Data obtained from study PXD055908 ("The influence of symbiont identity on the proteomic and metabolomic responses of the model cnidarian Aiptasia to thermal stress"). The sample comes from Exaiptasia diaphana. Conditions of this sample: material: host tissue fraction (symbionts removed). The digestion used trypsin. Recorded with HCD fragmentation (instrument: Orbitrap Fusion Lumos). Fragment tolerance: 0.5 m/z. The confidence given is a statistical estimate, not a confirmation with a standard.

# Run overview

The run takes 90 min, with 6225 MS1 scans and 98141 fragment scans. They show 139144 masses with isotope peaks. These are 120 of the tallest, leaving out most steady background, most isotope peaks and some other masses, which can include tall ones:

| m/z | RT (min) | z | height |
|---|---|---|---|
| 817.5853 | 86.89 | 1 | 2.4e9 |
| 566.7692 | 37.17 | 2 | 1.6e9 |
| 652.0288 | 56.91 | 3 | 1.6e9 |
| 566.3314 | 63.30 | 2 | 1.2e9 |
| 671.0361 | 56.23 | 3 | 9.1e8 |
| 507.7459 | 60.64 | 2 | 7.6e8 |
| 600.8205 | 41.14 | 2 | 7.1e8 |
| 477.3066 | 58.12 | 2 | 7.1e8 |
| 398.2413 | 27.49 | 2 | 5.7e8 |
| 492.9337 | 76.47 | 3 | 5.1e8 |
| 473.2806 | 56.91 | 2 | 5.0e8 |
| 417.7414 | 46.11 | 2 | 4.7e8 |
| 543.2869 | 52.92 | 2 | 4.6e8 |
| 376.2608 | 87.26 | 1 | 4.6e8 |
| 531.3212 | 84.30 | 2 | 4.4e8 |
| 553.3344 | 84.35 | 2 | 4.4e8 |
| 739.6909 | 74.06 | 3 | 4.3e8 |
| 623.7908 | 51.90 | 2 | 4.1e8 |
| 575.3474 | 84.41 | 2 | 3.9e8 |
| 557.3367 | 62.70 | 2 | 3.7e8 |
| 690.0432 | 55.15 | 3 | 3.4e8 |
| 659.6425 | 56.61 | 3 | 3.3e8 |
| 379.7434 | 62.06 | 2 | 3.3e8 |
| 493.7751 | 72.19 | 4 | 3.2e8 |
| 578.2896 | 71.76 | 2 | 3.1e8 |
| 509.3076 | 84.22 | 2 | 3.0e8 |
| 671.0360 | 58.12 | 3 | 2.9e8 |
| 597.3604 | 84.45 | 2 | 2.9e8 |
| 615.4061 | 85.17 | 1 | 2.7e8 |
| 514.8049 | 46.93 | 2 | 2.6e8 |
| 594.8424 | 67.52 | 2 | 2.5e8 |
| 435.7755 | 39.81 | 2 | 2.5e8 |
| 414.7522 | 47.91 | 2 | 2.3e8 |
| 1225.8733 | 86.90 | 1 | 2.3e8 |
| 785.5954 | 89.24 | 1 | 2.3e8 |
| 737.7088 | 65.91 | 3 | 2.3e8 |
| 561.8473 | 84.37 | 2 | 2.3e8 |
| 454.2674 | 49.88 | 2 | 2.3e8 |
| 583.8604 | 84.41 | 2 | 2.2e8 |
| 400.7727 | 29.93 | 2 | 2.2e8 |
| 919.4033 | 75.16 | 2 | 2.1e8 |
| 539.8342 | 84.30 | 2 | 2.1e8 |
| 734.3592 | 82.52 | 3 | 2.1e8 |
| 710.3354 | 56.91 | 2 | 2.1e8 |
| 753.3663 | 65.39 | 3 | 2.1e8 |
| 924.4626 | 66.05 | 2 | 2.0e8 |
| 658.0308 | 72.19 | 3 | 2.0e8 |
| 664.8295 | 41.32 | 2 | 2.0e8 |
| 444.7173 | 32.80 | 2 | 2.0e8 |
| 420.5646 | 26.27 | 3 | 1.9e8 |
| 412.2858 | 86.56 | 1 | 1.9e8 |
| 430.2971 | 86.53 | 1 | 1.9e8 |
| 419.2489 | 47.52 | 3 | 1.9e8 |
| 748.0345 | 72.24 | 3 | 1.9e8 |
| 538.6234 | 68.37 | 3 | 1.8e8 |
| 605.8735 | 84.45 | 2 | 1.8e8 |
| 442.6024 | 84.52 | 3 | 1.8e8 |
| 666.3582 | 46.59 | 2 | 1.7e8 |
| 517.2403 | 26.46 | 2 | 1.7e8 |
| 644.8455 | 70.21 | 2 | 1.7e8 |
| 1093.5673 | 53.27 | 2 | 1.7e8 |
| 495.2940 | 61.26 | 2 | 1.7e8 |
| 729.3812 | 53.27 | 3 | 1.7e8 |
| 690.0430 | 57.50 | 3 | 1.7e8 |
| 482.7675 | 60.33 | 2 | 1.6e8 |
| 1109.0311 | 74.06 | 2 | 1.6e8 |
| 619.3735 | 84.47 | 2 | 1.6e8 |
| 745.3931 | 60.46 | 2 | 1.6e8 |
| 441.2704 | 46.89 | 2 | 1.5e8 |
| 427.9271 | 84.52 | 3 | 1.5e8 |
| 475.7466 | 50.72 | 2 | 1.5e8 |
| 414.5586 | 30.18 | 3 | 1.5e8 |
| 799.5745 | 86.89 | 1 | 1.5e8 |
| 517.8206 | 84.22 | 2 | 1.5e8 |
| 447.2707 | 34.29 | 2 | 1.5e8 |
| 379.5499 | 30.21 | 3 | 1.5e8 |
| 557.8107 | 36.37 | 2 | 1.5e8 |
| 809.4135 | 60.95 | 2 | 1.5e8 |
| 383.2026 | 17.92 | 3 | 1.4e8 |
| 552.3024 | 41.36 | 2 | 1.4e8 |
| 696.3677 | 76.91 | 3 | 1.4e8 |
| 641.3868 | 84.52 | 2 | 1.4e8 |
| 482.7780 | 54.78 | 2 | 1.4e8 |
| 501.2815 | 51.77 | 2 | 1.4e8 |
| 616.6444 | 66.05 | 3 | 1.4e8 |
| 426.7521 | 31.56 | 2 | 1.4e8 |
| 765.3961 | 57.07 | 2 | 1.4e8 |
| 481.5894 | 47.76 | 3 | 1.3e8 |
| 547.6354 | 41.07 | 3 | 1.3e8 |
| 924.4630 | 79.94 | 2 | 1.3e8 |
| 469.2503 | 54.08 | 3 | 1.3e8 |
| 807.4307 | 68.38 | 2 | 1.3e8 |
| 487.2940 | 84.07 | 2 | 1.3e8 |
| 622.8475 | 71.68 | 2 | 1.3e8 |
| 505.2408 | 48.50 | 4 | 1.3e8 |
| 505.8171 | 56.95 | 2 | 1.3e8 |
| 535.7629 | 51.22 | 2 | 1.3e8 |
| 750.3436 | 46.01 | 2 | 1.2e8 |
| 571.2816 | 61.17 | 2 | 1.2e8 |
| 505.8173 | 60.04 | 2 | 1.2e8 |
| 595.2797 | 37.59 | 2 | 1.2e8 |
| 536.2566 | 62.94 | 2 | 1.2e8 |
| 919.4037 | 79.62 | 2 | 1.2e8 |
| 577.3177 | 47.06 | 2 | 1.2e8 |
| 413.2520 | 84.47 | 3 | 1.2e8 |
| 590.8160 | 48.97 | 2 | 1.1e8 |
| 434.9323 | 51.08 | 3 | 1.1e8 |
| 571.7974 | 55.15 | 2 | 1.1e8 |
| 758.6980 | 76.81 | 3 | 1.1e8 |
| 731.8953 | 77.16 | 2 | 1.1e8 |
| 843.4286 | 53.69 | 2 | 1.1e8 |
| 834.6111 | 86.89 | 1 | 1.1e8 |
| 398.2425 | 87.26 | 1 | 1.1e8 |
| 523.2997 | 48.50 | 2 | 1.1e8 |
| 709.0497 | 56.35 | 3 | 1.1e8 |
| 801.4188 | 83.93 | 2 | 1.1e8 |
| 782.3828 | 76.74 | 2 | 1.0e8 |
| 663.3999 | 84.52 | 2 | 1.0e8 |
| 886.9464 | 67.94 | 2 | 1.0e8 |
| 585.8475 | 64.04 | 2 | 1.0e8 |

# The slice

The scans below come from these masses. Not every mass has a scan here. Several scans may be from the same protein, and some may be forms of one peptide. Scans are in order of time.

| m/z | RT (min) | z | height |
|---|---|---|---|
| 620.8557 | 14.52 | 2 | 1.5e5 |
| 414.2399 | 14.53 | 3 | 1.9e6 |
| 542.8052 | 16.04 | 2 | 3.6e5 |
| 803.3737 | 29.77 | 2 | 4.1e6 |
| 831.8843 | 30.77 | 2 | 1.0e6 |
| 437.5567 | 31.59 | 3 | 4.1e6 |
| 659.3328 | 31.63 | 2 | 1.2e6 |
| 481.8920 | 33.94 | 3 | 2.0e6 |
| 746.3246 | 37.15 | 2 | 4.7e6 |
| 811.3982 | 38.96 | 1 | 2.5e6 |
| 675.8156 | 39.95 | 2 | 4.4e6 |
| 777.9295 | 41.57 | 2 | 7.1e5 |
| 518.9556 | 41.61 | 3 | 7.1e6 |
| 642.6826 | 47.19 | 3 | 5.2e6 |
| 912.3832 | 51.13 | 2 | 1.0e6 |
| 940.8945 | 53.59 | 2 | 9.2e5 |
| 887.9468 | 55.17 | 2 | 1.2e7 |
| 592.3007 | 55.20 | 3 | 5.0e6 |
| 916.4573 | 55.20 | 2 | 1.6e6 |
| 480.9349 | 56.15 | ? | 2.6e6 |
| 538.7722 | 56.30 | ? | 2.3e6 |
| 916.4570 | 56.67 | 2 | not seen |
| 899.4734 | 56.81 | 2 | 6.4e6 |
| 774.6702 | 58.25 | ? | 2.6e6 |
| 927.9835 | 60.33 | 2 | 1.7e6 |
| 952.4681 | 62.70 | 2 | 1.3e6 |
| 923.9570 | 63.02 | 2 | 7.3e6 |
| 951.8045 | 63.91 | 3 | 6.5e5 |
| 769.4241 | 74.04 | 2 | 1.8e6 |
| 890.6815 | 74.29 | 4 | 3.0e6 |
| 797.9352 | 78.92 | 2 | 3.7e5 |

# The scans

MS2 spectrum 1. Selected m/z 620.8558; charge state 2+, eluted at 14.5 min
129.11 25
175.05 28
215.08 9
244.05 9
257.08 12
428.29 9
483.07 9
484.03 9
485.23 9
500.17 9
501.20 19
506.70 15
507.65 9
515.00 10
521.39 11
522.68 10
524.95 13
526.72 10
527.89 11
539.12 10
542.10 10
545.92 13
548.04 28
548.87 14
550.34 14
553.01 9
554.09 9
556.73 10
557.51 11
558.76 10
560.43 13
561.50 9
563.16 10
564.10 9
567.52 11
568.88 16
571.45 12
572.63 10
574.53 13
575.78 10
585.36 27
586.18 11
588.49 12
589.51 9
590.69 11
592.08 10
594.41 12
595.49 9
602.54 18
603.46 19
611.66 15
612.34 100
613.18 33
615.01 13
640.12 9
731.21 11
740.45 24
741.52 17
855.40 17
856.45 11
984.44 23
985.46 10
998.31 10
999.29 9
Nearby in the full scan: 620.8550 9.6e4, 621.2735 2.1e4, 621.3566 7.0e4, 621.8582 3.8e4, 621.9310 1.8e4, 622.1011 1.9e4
Assignment: AGQEDKPVLKR [near certain]
Labelled peaks:
175.05 y1
612.34 y5
740.45 y6
855.40 y7
428.29 y7^2
984.44 y8
585.36 y10^2
129.11 b2
257.08 b3
501.20 b5
483.07 b5-H2O
611.66 prec-H2O^2
613.18 y5 13C
856.45 y7 13C
985.46 y8 13C

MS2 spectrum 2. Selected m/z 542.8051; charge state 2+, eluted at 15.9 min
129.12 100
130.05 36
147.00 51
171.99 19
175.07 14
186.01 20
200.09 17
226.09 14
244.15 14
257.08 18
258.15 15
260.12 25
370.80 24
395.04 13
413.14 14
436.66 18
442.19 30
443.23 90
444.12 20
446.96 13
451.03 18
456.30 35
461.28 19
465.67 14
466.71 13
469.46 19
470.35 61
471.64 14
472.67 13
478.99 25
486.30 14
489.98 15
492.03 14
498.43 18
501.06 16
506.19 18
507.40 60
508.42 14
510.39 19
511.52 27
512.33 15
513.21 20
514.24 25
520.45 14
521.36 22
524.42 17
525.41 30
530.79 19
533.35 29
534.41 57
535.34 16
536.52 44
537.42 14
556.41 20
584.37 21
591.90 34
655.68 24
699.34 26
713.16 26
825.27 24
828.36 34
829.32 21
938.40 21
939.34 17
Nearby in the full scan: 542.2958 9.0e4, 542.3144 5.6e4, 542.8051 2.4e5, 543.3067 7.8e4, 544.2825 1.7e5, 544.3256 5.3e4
Relative to scan 1, this peptide measures about 156.10 Da lighter. Recurring here: that scan's b2, b3 and b5. Moved by the same mass, divided by the ion's charge: scan 1's y5 to 456.30 (y4 here), y6 to 584.37 (y5 here), y7 to 699.34 (y6 here), y8 to 828.36 (y7 here), y10^2 to 507.40 (y9^2 here).
Assignment: AGQEDKPVLK [near certain]
Labelled peaks:
147.00 y1
260.12 y2
456.30 y4
584.37 y5
699.34 y6
828.36 y7
507.40 y9^2
129.12 b2
257.08 b3
501.06 b5
825.27 b8
938.40 b9
829.32 y7 13C

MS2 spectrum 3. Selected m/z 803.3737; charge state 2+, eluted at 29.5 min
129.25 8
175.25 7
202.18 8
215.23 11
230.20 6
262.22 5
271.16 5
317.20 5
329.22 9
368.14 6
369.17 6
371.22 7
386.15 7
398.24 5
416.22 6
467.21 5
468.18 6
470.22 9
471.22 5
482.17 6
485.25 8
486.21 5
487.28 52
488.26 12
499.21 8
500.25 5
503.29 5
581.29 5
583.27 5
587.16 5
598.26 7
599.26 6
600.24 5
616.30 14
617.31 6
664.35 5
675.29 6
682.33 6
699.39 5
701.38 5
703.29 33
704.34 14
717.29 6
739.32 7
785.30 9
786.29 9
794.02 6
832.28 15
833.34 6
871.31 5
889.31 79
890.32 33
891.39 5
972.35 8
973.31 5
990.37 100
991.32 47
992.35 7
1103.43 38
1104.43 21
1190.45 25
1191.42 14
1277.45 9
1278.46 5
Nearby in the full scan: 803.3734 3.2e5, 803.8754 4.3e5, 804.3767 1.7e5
Assignment: VDNSSLTGESEPQSR [near certain]
Labelled peaks:
175.25 y1
262.22 y2
487.28 y4
703.29 y6
832.28 y7
889.31 y8
990.37 y9
1103.43 y10
1190.45 y11
1277.45 y12
215.23 b2
329.22 b3
416.22 b4
503.29 b5
717.29 b7
470.22 y4-NH3
871.31 y8-H2O
398.24 b4-H2O
485.25 b5-H2O
699.39 b7-H2O
616.30 y5 or b6
972.35 b10-H2O or y9-H2O
488.26 y4 13C
704.34 y6 13C
833.34 y7 13C
890.32 y8 13C
991.32 y9 13C
1104.43 y10 13C
1191.42 y11 13C
1278.46 y12 13C

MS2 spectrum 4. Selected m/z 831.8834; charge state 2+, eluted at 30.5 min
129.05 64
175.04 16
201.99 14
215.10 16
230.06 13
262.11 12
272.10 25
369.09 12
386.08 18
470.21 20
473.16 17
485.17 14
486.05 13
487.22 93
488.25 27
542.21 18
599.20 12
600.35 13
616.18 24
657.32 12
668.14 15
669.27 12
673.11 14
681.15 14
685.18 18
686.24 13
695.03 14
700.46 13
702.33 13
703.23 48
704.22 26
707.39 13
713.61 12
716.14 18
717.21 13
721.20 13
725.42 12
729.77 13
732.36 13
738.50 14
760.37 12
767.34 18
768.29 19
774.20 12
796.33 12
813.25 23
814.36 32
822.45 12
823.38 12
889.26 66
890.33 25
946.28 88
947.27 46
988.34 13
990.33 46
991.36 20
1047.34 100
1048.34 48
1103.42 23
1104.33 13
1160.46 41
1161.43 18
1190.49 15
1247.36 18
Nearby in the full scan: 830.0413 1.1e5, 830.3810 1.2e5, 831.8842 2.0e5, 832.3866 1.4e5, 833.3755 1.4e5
Assignment: unassigned

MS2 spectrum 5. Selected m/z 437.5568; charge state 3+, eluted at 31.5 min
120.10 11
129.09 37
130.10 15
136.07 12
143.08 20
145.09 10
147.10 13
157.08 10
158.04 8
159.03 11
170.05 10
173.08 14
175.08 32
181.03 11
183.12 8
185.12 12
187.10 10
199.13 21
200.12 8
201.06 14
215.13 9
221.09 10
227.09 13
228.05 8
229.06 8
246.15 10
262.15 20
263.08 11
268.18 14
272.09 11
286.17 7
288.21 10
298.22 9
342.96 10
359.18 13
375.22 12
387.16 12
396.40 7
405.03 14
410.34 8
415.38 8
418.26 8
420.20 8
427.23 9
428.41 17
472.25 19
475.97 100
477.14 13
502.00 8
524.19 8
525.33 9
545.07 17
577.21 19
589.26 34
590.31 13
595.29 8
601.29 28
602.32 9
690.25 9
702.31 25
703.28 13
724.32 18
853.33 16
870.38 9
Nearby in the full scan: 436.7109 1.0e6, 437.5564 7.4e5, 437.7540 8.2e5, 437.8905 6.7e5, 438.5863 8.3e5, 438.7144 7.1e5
Assignment: NM[Oxidation]VPEEAHVLR [near certain]
Labelled peaks:
175.08 y1
288.21 y2
387.16 y3
524.19 y4
595.29 y5
298.22 y5^2
724.32 y6
853.33 y7
427.23 y7^2
475.97 y8^2
525.33 y9^2
262.15 b2
157.08 y1-H2O

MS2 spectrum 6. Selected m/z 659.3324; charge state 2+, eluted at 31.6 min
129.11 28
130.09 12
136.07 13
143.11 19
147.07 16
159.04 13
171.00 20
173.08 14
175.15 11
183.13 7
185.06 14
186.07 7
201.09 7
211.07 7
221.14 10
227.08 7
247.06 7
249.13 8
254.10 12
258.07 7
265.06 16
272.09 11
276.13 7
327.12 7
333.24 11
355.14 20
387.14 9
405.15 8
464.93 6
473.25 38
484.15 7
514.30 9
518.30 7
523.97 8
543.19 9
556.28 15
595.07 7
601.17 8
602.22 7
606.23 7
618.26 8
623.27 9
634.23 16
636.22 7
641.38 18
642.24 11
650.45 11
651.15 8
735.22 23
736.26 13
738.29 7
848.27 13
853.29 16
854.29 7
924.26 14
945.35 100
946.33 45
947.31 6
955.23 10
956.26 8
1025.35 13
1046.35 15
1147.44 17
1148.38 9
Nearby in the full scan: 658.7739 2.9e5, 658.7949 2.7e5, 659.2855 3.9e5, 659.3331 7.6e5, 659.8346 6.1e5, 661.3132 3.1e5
Assignment: VATTPLTGD[Carbamidomethyl]EEK [likely]
Labelled peaks:
147.07 y1
276.13 y2
405.15 y3
634.23 y5
735.22 y6
848.27 y7
945.35 y8
473.25 y8^2
1046.35 y9
1147.44 y10
171.00 b2
272.09 b3
258.07 y2-H2O
387.14 y3-H2O
254.10 b3-H2O
355.14 b4-H2O
143.11 a2
650.45 prec-H2O^2
736.26 y6 13C
946.33 y8 13C
1148.38 y10 13C

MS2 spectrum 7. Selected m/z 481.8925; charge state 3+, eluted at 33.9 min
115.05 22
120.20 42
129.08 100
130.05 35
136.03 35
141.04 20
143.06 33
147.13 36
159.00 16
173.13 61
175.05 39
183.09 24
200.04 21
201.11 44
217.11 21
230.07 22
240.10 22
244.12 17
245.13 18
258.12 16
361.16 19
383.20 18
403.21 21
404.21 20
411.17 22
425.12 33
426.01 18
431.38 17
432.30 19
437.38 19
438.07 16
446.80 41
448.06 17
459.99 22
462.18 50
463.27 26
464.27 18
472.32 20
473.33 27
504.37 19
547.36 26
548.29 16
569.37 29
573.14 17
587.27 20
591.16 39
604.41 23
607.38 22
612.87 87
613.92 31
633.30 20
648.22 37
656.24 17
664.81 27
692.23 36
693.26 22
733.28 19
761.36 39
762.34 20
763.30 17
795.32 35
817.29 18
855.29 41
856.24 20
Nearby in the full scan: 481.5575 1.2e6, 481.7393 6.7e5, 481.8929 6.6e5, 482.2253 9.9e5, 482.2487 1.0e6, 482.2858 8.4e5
Assignment: GGDTEKYTETWR selected as M+1 [near certain]
Labelled peaks:
175.05 y1
361.16 y2
462.18 y3
591.16 y4
692.23 y5
855.29 y6
607.38 y9^2
664.81 y10^2
115.05 b2
230.07 b3
459.99 b5
573.14 y4-H2O
136.03 Imm-Y
159.00 Imm-W
856.24 y6 13C

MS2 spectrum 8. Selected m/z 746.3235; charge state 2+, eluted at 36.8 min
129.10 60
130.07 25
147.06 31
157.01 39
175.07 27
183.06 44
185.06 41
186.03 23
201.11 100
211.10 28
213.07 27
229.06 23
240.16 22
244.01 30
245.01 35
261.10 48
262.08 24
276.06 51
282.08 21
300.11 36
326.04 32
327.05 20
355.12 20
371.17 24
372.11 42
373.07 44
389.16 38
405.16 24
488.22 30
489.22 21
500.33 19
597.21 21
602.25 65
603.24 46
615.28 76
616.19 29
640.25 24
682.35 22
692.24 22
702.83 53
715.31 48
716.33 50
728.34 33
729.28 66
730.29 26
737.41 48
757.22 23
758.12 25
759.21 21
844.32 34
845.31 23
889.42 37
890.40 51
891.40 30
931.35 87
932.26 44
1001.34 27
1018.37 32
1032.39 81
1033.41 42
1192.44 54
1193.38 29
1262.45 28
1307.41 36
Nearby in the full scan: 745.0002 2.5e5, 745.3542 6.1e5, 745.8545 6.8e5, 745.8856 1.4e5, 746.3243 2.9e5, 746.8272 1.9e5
Assignment: SPDC[Carbamidomethyl]TSDNPLETR [near certain]
Labelled peaks:
175.07 y1
276.06 y2
405.16 y3
615.28 y5
729.28 y6
844.32 y7
931.35 y8
1032.39 y9
1192.44 y10
1307.41 y11
702.83 y12^2
185.06 b2
300.11 b3
282.08 b3-H2O
157.01 a2
597.21 y5-H2O or y10^2
737.41 prec-H2O^2
616.19 y5 13C
730.29 y6 13C
845.31 y7 13C
932.26 y8 13C
1033.41 y9 13C
1193.38 y10 13C

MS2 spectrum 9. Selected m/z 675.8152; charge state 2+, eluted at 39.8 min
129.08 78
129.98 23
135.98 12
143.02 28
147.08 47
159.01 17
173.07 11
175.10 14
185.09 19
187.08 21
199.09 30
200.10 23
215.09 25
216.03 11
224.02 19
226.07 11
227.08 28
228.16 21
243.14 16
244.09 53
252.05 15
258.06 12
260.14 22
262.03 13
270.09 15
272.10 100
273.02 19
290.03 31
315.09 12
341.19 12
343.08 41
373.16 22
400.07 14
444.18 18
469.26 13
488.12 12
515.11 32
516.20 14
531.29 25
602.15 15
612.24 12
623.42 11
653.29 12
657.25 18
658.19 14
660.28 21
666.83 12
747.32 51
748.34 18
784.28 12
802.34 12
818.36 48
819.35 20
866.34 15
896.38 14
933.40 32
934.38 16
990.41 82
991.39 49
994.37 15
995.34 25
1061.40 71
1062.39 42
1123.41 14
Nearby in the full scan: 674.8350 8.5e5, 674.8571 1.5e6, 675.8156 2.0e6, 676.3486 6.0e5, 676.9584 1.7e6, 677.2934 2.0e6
Assignment: EC[Carbamidomethyl]AGDASESALLK [near certain]
Labelled peaks:
147.08 y1
260.14 y2
373.16 y3
444.18 y4
531.29 y5
660.28 y6
747.32 y7
818.36 y8
933.40 y9
990.41 y10
1061.40 y11
290.03 b2
129.08 y1-H2O
343.08 b3-H2O
400.07 b4-H2O
515.11 b5-H2O
262.03 a2
666.83 prec-H2O^2
516.20 b5-H2O 13C
748.34 y7 13C
819.35 y8 13C
934.38 y9 13C
991.39 y10 13C
1062.39 y11 13C

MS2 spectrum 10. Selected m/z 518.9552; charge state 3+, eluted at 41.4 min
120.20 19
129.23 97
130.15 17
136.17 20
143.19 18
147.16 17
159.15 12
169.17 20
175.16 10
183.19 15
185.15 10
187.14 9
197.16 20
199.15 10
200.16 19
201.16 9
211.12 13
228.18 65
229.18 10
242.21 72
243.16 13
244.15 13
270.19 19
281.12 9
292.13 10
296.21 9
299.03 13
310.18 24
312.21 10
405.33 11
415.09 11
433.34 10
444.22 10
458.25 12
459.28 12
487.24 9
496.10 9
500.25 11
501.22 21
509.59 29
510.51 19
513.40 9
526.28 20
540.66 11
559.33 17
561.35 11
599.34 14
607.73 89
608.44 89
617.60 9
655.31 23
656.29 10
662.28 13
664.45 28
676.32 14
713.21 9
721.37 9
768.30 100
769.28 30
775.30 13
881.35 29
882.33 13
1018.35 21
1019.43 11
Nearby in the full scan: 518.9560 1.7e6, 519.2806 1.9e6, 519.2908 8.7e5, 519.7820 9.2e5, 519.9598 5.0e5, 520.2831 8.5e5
Assignment: LNIPVDQVDKSQAK [near certain]
Labelled peaks:
147.16 y1
433.34 y4
561.35 y5
676.32 y6
775.30 y7
1018.35 y9
559.33 y10^2
607.73 y11^2
664.45 y12^2
721.37 y13^2
228.18 b2
129.23 y1-H2O
211.12 b2-NH3
200.16 a2 or y2-H2O
1019.43 y9 13C

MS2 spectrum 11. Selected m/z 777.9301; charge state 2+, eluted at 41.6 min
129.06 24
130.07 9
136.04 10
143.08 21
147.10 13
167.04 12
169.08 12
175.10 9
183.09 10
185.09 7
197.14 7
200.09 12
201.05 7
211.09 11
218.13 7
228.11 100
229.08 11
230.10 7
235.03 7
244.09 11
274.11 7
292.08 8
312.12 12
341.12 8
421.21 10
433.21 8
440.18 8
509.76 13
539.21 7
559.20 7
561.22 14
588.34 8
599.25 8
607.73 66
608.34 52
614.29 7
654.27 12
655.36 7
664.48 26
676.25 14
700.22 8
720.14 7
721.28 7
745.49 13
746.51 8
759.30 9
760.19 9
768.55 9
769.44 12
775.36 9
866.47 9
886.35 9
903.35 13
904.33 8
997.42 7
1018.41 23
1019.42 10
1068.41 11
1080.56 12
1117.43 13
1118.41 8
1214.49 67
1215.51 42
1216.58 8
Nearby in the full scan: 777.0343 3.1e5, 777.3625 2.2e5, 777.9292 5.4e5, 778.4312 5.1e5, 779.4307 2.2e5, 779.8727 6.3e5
The same neutral mass as scan 10, at another charge and at about the same time. Shared peaks include that scan's y5, y6, y7, y9, y10^2, y11^2, y12^2 and y13^2.
Assignment: LNIPVDQVDKSQAK [near certain]
Labelled peaks:
147.10 y1
218.13 y2
433.21 y4
561.22 y5
676.25 y6
775.36 y7
903.35 y8
1018.41 y9
509.76 y9^2
1117.43 y10
559.20 y10^2
1214.49 y11
607.73 y11^2
664.48 y12^2
721.28 y13^2
228.11 b2
341.12 b3
129.06 y1-H2O
886.35 y8-NH3
211.09 b2-NH3
421.21 b4-NH3
200.09 a2 or y2-H2O
904.33 y8 13C
1019.42 y9 13C
1118.41 y10 13C
1215.51 y11 13C

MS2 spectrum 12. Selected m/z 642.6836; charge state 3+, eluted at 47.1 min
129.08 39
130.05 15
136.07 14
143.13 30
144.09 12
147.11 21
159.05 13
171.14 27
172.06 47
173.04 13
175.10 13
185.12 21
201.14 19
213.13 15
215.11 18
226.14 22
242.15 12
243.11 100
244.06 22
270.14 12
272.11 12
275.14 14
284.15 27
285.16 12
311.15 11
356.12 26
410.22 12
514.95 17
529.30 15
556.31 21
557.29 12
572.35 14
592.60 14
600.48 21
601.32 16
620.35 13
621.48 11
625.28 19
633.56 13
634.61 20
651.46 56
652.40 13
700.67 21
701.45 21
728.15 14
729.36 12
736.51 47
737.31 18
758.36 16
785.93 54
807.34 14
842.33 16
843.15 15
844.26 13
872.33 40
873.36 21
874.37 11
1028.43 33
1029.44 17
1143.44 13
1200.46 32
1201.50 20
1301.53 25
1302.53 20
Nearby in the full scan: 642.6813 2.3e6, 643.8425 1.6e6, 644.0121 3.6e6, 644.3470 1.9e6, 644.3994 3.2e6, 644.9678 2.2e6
Assignment: NGAIVAVTGDGVNDSPALKK [near certain]
Labelled peaks:
147.11 y1
275.14 y2
556.31 y5
758.36 y7
872.33 y8
1028.43 y10
514.95 y10^2
1143.44 y11
572.35 y11^2
1200.46 y12
1301.53 y13
651.46 y13^2
700.67 y14^2
736.51 y15^2
785.93 y16^2
842.33 y17^2
172.06 b2
243.11 b3
356.12 b4
625.28 b7
129.08 y1-H2O
215.11 a3
873.36 y8 13C
1029.44 y10 13C
1201.50 y12 13C
1302.53 y13 13C

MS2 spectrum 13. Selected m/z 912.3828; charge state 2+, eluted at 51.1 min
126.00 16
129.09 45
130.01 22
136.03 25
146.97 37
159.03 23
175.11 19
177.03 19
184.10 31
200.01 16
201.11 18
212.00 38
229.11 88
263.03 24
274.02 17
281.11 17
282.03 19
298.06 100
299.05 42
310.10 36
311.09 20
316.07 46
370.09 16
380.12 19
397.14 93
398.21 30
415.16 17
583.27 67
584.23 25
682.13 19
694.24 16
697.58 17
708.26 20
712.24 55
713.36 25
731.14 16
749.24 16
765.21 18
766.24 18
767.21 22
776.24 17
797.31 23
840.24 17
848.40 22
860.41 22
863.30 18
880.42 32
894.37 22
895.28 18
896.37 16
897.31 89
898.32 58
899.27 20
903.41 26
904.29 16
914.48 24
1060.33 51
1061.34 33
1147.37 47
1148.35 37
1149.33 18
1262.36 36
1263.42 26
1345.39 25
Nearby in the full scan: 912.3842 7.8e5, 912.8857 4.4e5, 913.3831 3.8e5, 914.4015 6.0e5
Assignment: NNSVM[Oxidation]DSYGQEWSYK [near certain]
Labelled peaks:
146.97 y1
310.10 y2
397.14 y3
583.27 y4
712.24 y5
840.24 y6
897.31 y7
1060.33 y8
1147.37 y9
1262.36 y10
229.11 b2
316.07 b3
415.16 b4
129.09 y1-H2O
380.12 y3-NH3
694.24 y5-H2O
212.00 b2-NH3
298.06 b3-H2O
201.11 a2
903.41 prec-H2O^2
136.03 Imm-Y
159.03 Imm-W
398.21 y3 13C
584.23 y4 13C
713.36 y5 13C
898.32 y7 13C
1061.34 y8 13C
1148.35 y9 13C
1263.42 y10 13C

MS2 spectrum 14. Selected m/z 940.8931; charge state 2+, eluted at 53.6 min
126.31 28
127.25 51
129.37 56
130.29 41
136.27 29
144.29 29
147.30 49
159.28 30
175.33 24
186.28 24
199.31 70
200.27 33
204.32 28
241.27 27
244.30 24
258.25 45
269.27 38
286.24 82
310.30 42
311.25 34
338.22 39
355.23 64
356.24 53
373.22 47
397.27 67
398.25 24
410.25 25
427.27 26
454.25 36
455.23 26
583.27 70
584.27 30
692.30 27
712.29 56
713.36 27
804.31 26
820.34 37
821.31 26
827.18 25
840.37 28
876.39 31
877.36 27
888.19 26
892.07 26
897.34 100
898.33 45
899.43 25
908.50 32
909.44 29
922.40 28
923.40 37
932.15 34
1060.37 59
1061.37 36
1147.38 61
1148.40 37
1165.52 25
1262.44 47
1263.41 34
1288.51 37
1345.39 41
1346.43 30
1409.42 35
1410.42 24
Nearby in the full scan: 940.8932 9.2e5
Against scan 13, this peptide measures about 57.02 Da heavier. Shared peaks include scan 13's y3, y4, y5, y6, y7, y8, y9 and y10. Moved by the same mass: that scan's b2 to 286.24, b3 to 373.22.
Assignment: [Carbamidomethyl]-NNSVM[Oxidation]DSYGQEWSYK [likely]
Labelled peaks:
147.30 y1
310.30 y2
397.27 y3
583.27 y4
712.29 y5
840.37 y6
897.34 y7
1060.37 y8
1147.38 y9
1262.44 y10
1409.42 y11
286.24 b2
373.22 b3
355.23 b3-H2O
454.25 b4-H2O
804.31 b7-NH3
144.29 a1
258.25 a2
932.15 prec-H2O^2
136.27 Imm-Y
159.28 Imm-W
398.25 y3 13C
584.27 y4 13C
713.36 y5 13C
898.33 y7 13C
1061.37 y8 13C
1148.40 y9 13C
1263.41 y10 13C
1410.42 y11 13C

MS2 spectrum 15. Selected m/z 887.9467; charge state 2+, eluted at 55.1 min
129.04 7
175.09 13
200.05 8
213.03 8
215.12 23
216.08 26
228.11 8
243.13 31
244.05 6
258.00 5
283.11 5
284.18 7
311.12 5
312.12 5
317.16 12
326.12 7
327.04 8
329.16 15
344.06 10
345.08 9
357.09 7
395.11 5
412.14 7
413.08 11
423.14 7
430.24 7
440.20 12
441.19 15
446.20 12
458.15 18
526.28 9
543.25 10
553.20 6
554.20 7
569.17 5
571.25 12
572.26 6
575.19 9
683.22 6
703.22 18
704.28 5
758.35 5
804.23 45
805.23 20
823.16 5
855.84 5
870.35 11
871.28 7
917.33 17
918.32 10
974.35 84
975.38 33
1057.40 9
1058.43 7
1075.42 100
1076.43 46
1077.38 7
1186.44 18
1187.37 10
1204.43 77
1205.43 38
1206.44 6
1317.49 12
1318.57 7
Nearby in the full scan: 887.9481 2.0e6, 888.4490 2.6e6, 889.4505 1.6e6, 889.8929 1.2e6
Assignment: LETNLETGLTQEEAAR [near certain]
Labelled peaks:
175.09 y1
317.16 y3
446.20 y4
575.19 y5
703.22 y6
804.23 y7
917.33 y8
974.35 y9
1075.42 y10
1204.43 y11
1317.49 y12
243.13 b2
344.06 b3
458.15 b4
571.25 b5
228.11 y2-H2O
1057.40 y10-H2O
1186.44 y11-H2O
326.12 b3-H2O
327.04 b3-NH3
440.20 b4-H2O
441.19 b4-NH3
553.20 b5-H2O
554.20 b5-NH3
683.22 b6-NH3
215.12 a2
430.24 a4
543.25 a5
572.26 b5 13C
704.28 y6 13C
805.23 y7 13C
918.32 y8 13C
975.38 y9 13C
1076.43 y10 13C
1187.37 y11-H2O 13C
1205.43 y11 13C
1318.57 y12 13C

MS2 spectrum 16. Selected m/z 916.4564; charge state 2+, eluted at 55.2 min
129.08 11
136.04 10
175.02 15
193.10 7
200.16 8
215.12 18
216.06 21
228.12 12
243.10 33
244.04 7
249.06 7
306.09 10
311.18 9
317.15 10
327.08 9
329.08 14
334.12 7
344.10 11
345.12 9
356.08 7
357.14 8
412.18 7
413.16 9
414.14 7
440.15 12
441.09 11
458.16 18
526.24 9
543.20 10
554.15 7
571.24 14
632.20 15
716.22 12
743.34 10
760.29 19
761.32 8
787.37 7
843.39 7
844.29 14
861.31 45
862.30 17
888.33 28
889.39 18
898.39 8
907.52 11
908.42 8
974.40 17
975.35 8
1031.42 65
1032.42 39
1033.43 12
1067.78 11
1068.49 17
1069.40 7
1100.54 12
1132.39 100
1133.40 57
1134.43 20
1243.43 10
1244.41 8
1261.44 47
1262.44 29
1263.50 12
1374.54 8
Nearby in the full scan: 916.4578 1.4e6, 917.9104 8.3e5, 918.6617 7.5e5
Assignment: LETNLETGLTQE[Carbamidomethyl]EAAR [long shot]; or LETNLETGLTQEE[Carbamidomethyl]AAR [long shot]
Labelled peaks, assuming the first:
175.02 y1
317.15 y3
632.20 y5
760.29 y6
861.31 y7
974.40 y8
1031.42 y9
1132.39 y10
1261.44 y11
1374.54 y12
243.10 b2
344.10 b3
458.16 b4
571.24 b5
228.12 y2-H2O
743.34 y6-NH3
843.39 y7-H2O
844.29 y7-NH3
327.08 b3-NH3
440.15 b4-H2O
554.15 b5-NH3
215.12 a2
543.20 a5
907.52 prec-H2O^2
761.32 y6 13C
862.30 y7 13C
975.35 y8 13C
1032.42 y9 13C
1133.40 y10 13C
1262.44 y11 13C

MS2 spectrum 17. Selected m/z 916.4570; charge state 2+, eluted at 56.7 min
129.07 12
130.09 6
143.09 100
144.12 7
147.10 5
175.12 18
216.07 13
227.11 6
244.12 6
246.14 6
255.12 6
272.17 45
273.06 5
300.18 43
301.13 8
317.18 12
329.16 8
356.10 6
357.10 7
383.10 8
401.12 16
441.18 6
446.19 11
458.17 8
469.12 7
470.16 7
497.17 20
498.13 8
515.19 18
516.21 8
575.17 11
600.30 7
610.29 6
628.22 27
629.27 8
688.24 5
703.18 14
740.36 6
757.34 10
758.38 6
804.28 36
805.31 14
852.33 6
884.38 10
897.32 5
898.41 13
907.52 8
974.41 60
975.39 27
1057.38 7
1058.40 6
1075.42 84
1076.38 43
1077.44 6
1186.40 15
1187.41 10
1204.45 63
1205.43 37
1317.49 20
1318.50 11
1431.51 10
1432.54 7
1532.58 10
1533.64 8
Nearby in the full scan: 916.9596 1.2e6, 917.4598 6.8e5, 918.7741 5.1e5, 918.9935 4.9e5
Relative to scan 15, this peptide measures about 57.02 Da heavier. Recurring here: that scan's y4, y5, y6, y7, y9, y10, y11 and y12. Moved by the same mass: scan 15's b2 to 300.18, b3 to 401.12, b4 to 515.19, b5 to 628.22.
Assignment: LE[Carbamidomethyl]TNLETGLTQEEAAR [toss-up]; or [Carbamidomethyl]-LETNLETGLTQEEAAR [long shot]
Labelled peaks, assuming the first:
175.12 y1
246.14 y2
317.18 y3
446.19 y4
575.17 y5
703.18 y6
804.28 y7
974.41 y9
1075.42 y10
1204.45 y11
1317.49 y12
1431.51 y13
1532.58 y14
300.18 b2
401.12 b3
515.19 b4
628.22 b5
757.34 b6
1057.38 y10-H2O
1186.40 y11-H2O
383.10 b3-H2O
497.17 b4-H2O
610.29 b5-H2O
740.36 b6-NH3
897.32 b8-H2O
898.41 b8-NH3
272.17 a2
600.30 a5
907.52 prec-H2O^2
516.21 b4 13C
629.27 b5 13C
758.38 b6 13C
805.31 y7 13C
975.39 y9 13C
1076.38 y10 13C
1187.41 y11-H2O 13C
1205.43 y11 13C
1318.50 y12 13C
1432.54 y13 13C
1533.64 y14 13C

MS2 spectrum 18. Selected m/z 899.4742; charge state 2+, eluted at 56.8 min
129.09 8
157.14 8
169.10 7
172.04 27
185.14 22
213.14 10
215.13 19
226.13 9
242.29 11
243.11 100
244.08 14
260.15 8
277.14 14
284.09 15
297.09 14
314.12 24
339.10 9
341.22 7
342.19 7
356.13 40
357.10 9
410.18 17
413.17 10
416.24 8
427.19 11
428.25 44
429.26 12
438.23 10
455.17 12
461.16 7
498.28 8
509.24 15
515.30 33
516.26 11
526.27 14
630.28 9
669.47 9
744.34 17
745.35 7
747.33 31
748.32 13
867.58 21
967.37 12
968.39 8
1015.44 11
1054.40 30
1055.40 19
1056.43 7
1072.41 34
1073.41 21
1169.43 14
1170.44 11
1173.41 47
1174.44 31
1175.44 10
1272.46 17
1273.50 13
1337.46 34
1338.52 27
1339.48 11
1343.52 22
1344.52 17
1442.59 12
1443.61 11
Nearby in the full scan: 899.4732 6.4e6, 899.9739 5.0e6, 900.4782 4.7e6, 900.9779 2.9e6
Against scan 12, the neutral mass is about 128.10 Da lighter. Shared peaks include that scan's b2, b3 and b4. Shifted by that mass: scan 12's y5 to 428.25 (y4 here), y7 to 630.28 (y6 here), y8 to 744.34 (y7 here), y11 to 1015.44 (y10 here), y12 to 1072.41 (y11 here).
Assignment: NGAIVAVTGDGVNDSPALK [near certain]
Labelled peaks:
260.15 y2
428.25 y4
515.30 y5
630.28 y6
744.34 y7
1015.44 y10
1072.41 y11
1173.41 y12
1272.46 y13
1343.52 y14
1442.59 y15
172.04 b2
243.11 b3
356.13 b4
455.17 b5
526.27 b6
1054.40 b12
129.09 y1-H2O
314.12 y3-NH3
410.18 y4-H2O
226.13 b3-NH3
339.10 b4-NH3
438.23 b5-NH3
509.24 b6-NH3
215.13 a3
427.19 a5
357.10 b4 13C
429.26 y4 13C
516.26 y5 13C
745.35 y7 13C
1055.40 b12 13C
1073.41 y11 13C
1174.44 y12 13C
1273.50 y13 13C
1344.52 y14 13C
1443.61 y15 13C

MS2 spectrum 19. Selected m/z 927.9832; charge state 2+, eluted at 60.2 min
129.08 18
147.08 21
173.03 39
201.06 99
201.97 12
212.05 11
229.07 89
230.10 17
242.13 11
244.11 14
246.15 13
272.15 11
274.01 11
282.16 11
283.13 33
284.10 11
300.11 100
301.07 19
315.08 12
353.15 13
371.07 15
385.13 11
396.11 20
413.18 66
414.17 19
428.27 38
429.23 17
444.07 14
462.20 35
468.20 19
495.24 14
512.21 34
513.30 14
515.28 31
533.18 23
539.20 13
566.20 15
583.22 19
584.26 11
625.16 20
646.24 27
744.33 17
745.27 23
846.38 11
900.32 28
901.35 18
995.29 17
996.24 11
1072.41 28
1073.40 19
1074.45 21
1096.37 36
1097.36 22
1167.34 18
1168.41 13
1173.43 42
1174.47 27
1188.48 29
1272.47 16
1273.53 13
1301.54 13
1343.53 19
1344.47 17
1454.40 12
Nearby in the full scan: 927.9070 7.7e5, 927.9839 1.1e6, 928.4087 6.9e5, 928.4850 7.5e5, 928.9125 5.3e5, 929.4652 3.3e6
Assignment: [Carbamidomethyl]-NGAIVAVTGDGVNDSPALK [long shot]
Labelled peaks:
147.08 y1
428.27 y4
515.28 y5
744.33 y7
900.32 y9
1072.41 y11
1173.43 y12
1272.47 y13
1343.53 y14
229.07 b2
300.11 b3
413.18 b4
512.21 b5
583.22 b6
129.08 y1-H2O
242.13 y2-H2O
212.05 b2-NH3
282.16 b3-H2O
283.13 b3-NH3
396.11 b4-NH3
495.24 b5-NH3
566.20 b6-NH3
201.06 a2
272.15 a3
385.13 a4
414.17 b4 13C
513.30 b5 13C
901.35 y9 13C
1073.40 y11 13C
1174.47 y12 13C
1273.53 y13 13C
1344.47 y14 13C

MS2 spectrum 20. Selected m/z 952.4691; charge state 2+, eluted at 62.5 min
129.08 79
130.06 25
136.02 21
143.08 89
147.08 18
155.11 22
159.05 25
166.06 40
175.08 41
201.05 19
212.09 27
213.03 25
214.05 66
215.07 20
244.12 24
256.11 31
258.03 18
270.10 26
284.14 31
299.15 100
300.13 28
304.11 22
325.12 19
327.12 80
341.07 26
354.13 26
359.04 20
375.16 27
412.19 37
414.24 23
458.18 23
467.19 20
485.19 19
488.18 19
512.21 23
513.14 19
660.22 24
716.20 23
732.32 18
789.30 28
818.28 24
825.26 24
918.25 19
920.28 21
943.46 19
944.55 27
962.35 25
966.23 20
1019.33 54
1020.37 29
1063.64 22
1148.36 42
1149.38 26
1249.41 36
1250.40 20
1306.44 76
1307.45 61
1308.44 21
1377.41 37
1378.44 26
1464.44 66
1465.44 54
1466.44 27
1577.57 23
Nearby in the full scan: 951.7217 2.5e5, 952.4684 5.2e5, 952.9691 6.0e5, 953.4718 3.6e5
Assignment: GVGIISAGTETEED[Carbamidomethyl]IAER [toss-up]; or GVGIISAGTETE[Carbamidomethyl]EDIAER [long shot]; or GVGIISAGTETEE[Carbamidomethyl]DIAER [long shot]
Labelled peaks, assuming the first:
175.08 y1
304.11 y2
375.16 y3
488.18 y4
660.22 y5
789.30 y6
918.25 y7
1019.33 y8
1148.36 y9
1249.41 y10
1306.44 y11
1377.41 y12
1464.44 y13
1577.57 y14
214.05 b3
327.12 b4
129.08 a2
412.19 a5
943.46 prec-H2O^2
1020.37 y8 13C
1149.38 y9 13C
1250.40 y10 13C
1307.45 y11 13C
1378.44 y12 13C
1465.44 y13 13C

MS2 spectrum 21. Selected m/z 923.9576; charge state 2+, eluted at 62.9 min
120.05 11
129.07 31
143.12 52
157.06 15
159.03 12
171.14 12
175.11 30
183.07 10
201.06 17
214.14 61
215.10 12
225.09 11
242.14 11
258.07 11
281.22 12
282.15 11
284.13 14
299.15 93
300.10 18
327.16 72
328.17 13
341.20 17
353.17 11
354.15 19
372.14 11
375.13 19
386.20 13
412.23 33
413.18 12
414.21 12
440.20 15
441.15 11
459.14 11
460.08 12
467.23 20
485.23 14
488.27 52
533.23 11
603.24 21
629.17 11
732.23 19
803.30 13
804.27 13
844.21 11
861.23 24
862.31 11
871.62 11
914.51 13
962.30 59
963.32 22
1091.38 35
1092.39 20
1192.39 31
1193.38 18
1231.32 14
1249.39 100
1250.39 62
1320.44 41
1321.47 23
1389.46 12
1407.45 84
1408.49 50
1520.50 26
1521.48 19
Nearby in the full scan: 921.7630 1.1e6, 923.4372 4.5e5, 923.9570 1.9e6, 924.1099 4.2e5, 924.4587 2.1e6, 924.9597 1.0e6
Assignment: GVGIISAGTETEEDIAER [near certain]
Labelled peaks:
175.11 y1
375.13 y3
488.27 y4
603.24 y5
732.23 y6
861.23 y7
962.30 y8
1091.38 y9
1192.39 y10
1249.39 y11
1320.44 y12
1407.45 y13
1520.50 y14
157.06 b2
214.14 b3
327.16 b4
440.20 b5
844.21 y7-NH3
1389.46 y13-H2O
129.07 a2
299.15 a4
412.23 a5
862.31 y7 13C
963.32 y8 13C
1092.39 y9 13C
1193.38 y10 13C
1250.39 y11 13C
1321.47 y12 13C
1408.49 y13 13C
1521.48 y14 13C

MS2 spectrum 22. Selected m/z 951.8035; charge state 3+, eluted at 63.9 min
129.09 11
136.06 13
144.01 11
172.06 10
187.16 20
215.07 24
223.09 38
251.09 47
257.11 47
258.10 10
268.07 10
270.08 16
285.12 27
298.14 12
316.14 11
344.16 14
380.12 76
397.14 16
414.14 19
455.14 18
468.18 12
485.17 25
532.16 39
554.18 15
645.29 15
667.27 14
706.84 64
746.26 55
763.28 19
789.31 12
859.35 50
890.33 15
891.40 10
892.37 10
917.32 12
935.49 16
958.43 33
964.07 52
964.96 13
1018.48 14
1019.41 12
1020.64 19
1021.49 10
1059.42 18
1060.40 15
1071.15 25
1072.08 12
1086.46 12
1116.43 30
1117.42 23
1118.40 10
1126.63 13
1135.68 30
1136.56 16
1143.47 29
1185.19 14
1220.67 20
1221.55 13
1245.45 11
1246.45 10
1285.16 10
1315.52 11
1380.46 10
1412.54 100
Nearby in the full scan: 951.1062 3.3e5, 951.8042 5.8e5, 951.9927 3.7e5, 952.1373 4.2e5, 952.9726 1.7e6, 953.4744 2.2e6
Assignment: [Carbamidomethyl]-NLEAVETLGSTSTIC[Carbamidomethyl]SDKTGTLTQNR [toss-up]
Labelled peaks:
316.14 y5^2
789.31 y7
890.33 y8
1018.48 y9
1380.46 y12
532.16 y14^3
892.37 y16^2
935.49 y17^2
964.07 y18^2
1020.64 y19^2
1071.15 y20^2
1135.68 y21^2
1185.19 y22^2
1285.16 y24^2
172.06 b1
285.12 b2
414.14 b3
485.17 b4
1126.63 y21-H2O^2
268.07 b2-NH3
397.14 b3-NH3
468.18 b4-NH3
144.01 a1
257.11 a2
1220.67 y23^2 or y11
891.40 y8 13C

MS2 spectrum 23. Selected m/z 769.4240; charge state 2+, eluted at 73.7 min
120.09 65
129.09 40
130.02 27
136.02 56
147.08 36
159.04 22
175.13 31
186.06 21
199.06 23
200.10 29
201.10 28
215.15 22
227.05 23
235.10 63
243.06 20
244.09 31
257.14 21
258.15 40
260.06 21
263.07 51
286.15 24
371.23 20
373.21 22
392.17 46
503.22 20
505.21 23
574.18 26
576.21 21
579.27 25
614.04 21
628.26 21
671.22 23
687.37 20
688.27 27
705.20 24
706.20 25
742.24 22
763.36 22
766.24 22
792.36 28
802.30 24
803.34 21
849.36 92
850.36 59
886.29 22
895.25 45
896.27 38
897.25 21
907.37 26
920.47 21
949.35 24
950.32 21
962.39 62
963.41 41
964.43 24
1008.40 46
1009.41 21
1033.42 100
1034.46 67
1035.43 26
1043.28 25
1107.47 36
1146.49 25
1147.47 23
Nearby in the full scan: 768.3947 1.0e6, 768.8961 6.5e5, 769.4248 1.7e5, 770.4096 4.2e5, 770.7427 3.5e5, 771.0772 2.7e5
Assignment: YVEIAIGNVIQYR [near certain]
Labelled peaks:
175.13 y1
579.27 y4
792.36 y6
849.36 y7
962.39 y8
1033.42 y9
1146.49 y10
263.07 b2
392.17 b3
505.21 b4
576.21 b5
671.22 b6-H2O
235.10 a2
850.36 y7 13C
963.41 y8 13C
1034.46 y9 13C

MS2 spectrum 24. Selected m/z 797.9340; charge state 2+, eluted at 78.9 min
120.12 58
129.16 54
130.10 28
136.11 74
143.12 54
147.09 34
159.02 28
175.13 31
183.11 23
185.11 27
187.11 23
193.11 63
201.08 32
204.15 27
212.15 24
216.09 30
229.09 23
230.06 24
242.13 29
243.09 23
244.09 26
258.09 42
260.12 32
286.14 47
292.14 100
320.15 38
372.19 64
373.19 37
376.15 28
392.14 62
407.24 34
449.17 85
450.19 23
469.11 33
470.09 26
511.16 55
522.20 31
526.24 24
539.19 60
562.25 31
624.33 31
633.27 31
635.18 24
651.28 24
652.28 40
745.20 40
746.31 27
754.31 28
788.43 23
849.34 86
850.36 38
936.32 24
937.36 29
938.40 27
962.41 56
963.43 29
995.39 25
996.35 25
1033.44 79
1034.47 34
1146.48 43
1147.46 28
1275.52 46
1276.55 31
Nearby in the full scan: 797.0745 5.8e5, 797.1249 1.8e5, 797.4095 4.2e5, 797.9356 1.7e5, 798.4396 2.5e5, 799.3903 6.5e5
Against scan 23, this peptide measures about 57.02 Da heavier. The peaks in common include that scan's y1, y7, y8, y9 and y10. Moved by the same mass: that scan's b3 to 449.17, b4 to 562.25, b5 to 633.27.
Assignment: [Carbamidomethyl]-YVEIAIGNVIQYR [likely]
Labelled peaks:
175.13 y1
849.34 y7
962.41 y8
1033.44 y9
1146.48 y10
1275.52 y11
449.17 b3
562.25 b4
633.27 b5
193.11 a1
292.14 a2
320.15 b2 or y2-H2O
136.11 Imm-Y
450.19 b3 13C
850.36 y7 13C
963.43 y8 13C
1034.47 y9 13C
1147.46 y10 13C
1276.55 y11 13C

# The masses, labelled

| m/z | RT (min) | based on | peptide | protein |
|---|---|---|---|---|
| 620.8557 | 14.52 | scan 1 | AGQEDKPVLKR | Sodium/potassium-transporting ATPase subunit alpha (A0A913XFF2) |
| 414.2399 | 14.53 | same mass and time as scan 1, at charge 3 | AGQEDKPVLKR | Sodium/potassium-transporting ATPase subunit alpha (A0A913XFF2) |
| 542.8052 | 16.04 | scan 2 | AGQEDKPVLK | Sodium/potassium-transporting ATPase subunit alpha (A0A913XFF2) |
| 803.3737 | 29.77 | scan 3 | VDNSSLTGESEPQSR | Sodium/potassium-transporting ATPase subunit alpha (A0A913XFF2) |
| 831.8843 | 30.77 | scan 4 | not assigned | - |
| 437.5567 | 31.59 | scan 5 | NM[Oxidation]VPEEAHVLR | Sodium/potassium-transporting ATPase subunit alpha (A0A913XFF2) |
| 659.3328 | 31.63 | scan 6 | VATTPLTGD[Carbamidomethyl]EEK (uncertain) | Sodium/potassium-transporting ATPase subunit alpha (A0A913XFF2), if the peptide is right |
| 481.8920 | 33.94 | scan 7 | GGDTEKYTETWR selected as M+1 | Sodium/potassium-transporting ATPase subunit alpha (A0A913XFF2) |
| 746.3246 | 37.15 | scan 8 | SPDC[Carbamidomethyl]TSDNPLETR | Sodium/potassium-transporting ATPase subunit alpha (A0A913XFF2) |
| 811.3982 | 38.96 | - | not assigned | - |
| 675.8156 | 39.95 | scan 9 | EC[Carbamidomethyl]AGDASESALLK | Sodium/potassium-transporting ATPase subunit alpha (A0A913XFF2) |
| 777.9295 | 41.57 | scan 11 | LNIPVDQVDKSQAK | Sodium/potassium-transporting ATPase subunit alpha (A0A913XFF2) |
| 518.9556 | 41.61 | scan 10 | LNIPVDQVDKSQAK | Sodium/potassium-transporting ATPase subunit alpha (A0A913XFF2) |
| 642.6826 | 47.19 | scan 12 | NGAIVAVTGDGVNDSPALKK | Sodium/potassium-transporting ATPase subunit alpha (A0A913XFF2) |
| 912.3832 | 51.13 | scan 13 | NNSVM[Oxidation]DSYGQEWSYK | Sodium/potassium-transporting ATPase subunit alpha (A0A913XFF2) |
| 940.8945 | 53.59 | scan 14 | [Carbamidomethyl]-NNSVM[Oxidation]DSYGQEWSYK (uncertain) | Sodium/potassium-transporting ATPase subunit alpha (A0A913XFF2), if the peptide is right |
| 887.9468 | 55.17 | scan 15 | LETNLETGLTQEEAAR | Sodium/potassium-transporting ATPase subunit alpha (A0A913XFF2) |
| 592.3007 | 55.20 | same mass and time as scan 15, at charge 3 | LETNLETGLTQEEAAR | Sodium/potassium-transporting ATPase subunit alpha (A0A913XFF2) |
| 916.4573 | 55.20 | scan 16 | LETNLETGLTQE[Carbamidomethyl]EAAR (only a guess) | Sodium/potassium-transporting ATPase subunit alpha (A0A913XFF2), if the peptide is right |
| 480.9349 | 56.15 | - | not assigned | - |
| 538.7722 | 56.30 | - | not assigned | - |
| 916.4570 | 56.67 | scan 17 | LE[Carbamidomethyl]TNLETGLTQEEAAR (uncertain) | Sodium/potassium-transporting ATPase subunit alpha (A0A913XFF2), if the peptide is right |
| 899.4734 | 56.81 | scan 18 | NGAIVAVTGDGVNDSPALK | Sodium/potassium-transporting ATPase subunit alpha (A0A913XFF2) |
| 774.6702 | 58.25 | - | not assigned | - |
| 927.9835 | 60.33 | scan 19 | [Carbamidomethyl]-NGAIVAVTGDGVNDSPALK (only a guess) | Sodium/potassium-transporting ATPase subunit alpha (A0A913XFF2), if the peptide is right |
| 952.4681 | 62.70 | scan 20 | GVGIISAGTETEED[Carbamidomethyl]IAER (only a guess) | Sodium/potassium-transporting ATPase subunit alpha (A0A913XFF2), if the peptide is right |
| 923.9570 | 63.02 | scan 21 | GVGIISAGTETEEDIAER | Sodium/potassium-transporting ATPase subunit alpha (A0A913XFF2) |
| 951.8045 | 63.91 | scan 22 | [Carbamidomethyl]-NLEAVETLGSTSTIC[Carbamidomethyl]SDKTGTLTQNR (uncertain) | Sodium/potassium-transporting ATPase subunit alpha (A0A913XFF2), if the peptide is right |
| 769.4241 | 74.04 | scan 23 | YVEIAIGNVIQYR | Sodium/potassium-transporting ATPase subunit alpha (A0A913XFF2) |
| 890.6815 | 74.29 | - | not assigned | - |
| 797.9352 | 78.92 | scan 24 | [Carbamidomethyl]-YVEIAIGNVIQYR (uncertain) | Sodium/potassium-transporting ATPase subunit alpha (A0A913XFF2), if the peptide is right |

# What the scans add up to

- Scans 1, 2, 3, 5, 7, 8, 9, 10, 11, 12, 13, 15, 18, 21 and 23: 14 peptides of Sodium/potassium-transporting ATPase subunit alpha (A0A913XFF2). These scans cover residues 91-106, 199-209, 249-276, 444-455, 471-507, 680-711, 758-777 and 945-959 of its 1073 residues. Scans 6, 14, 16, 17, 19, 20, 22 and 24 may belong here too.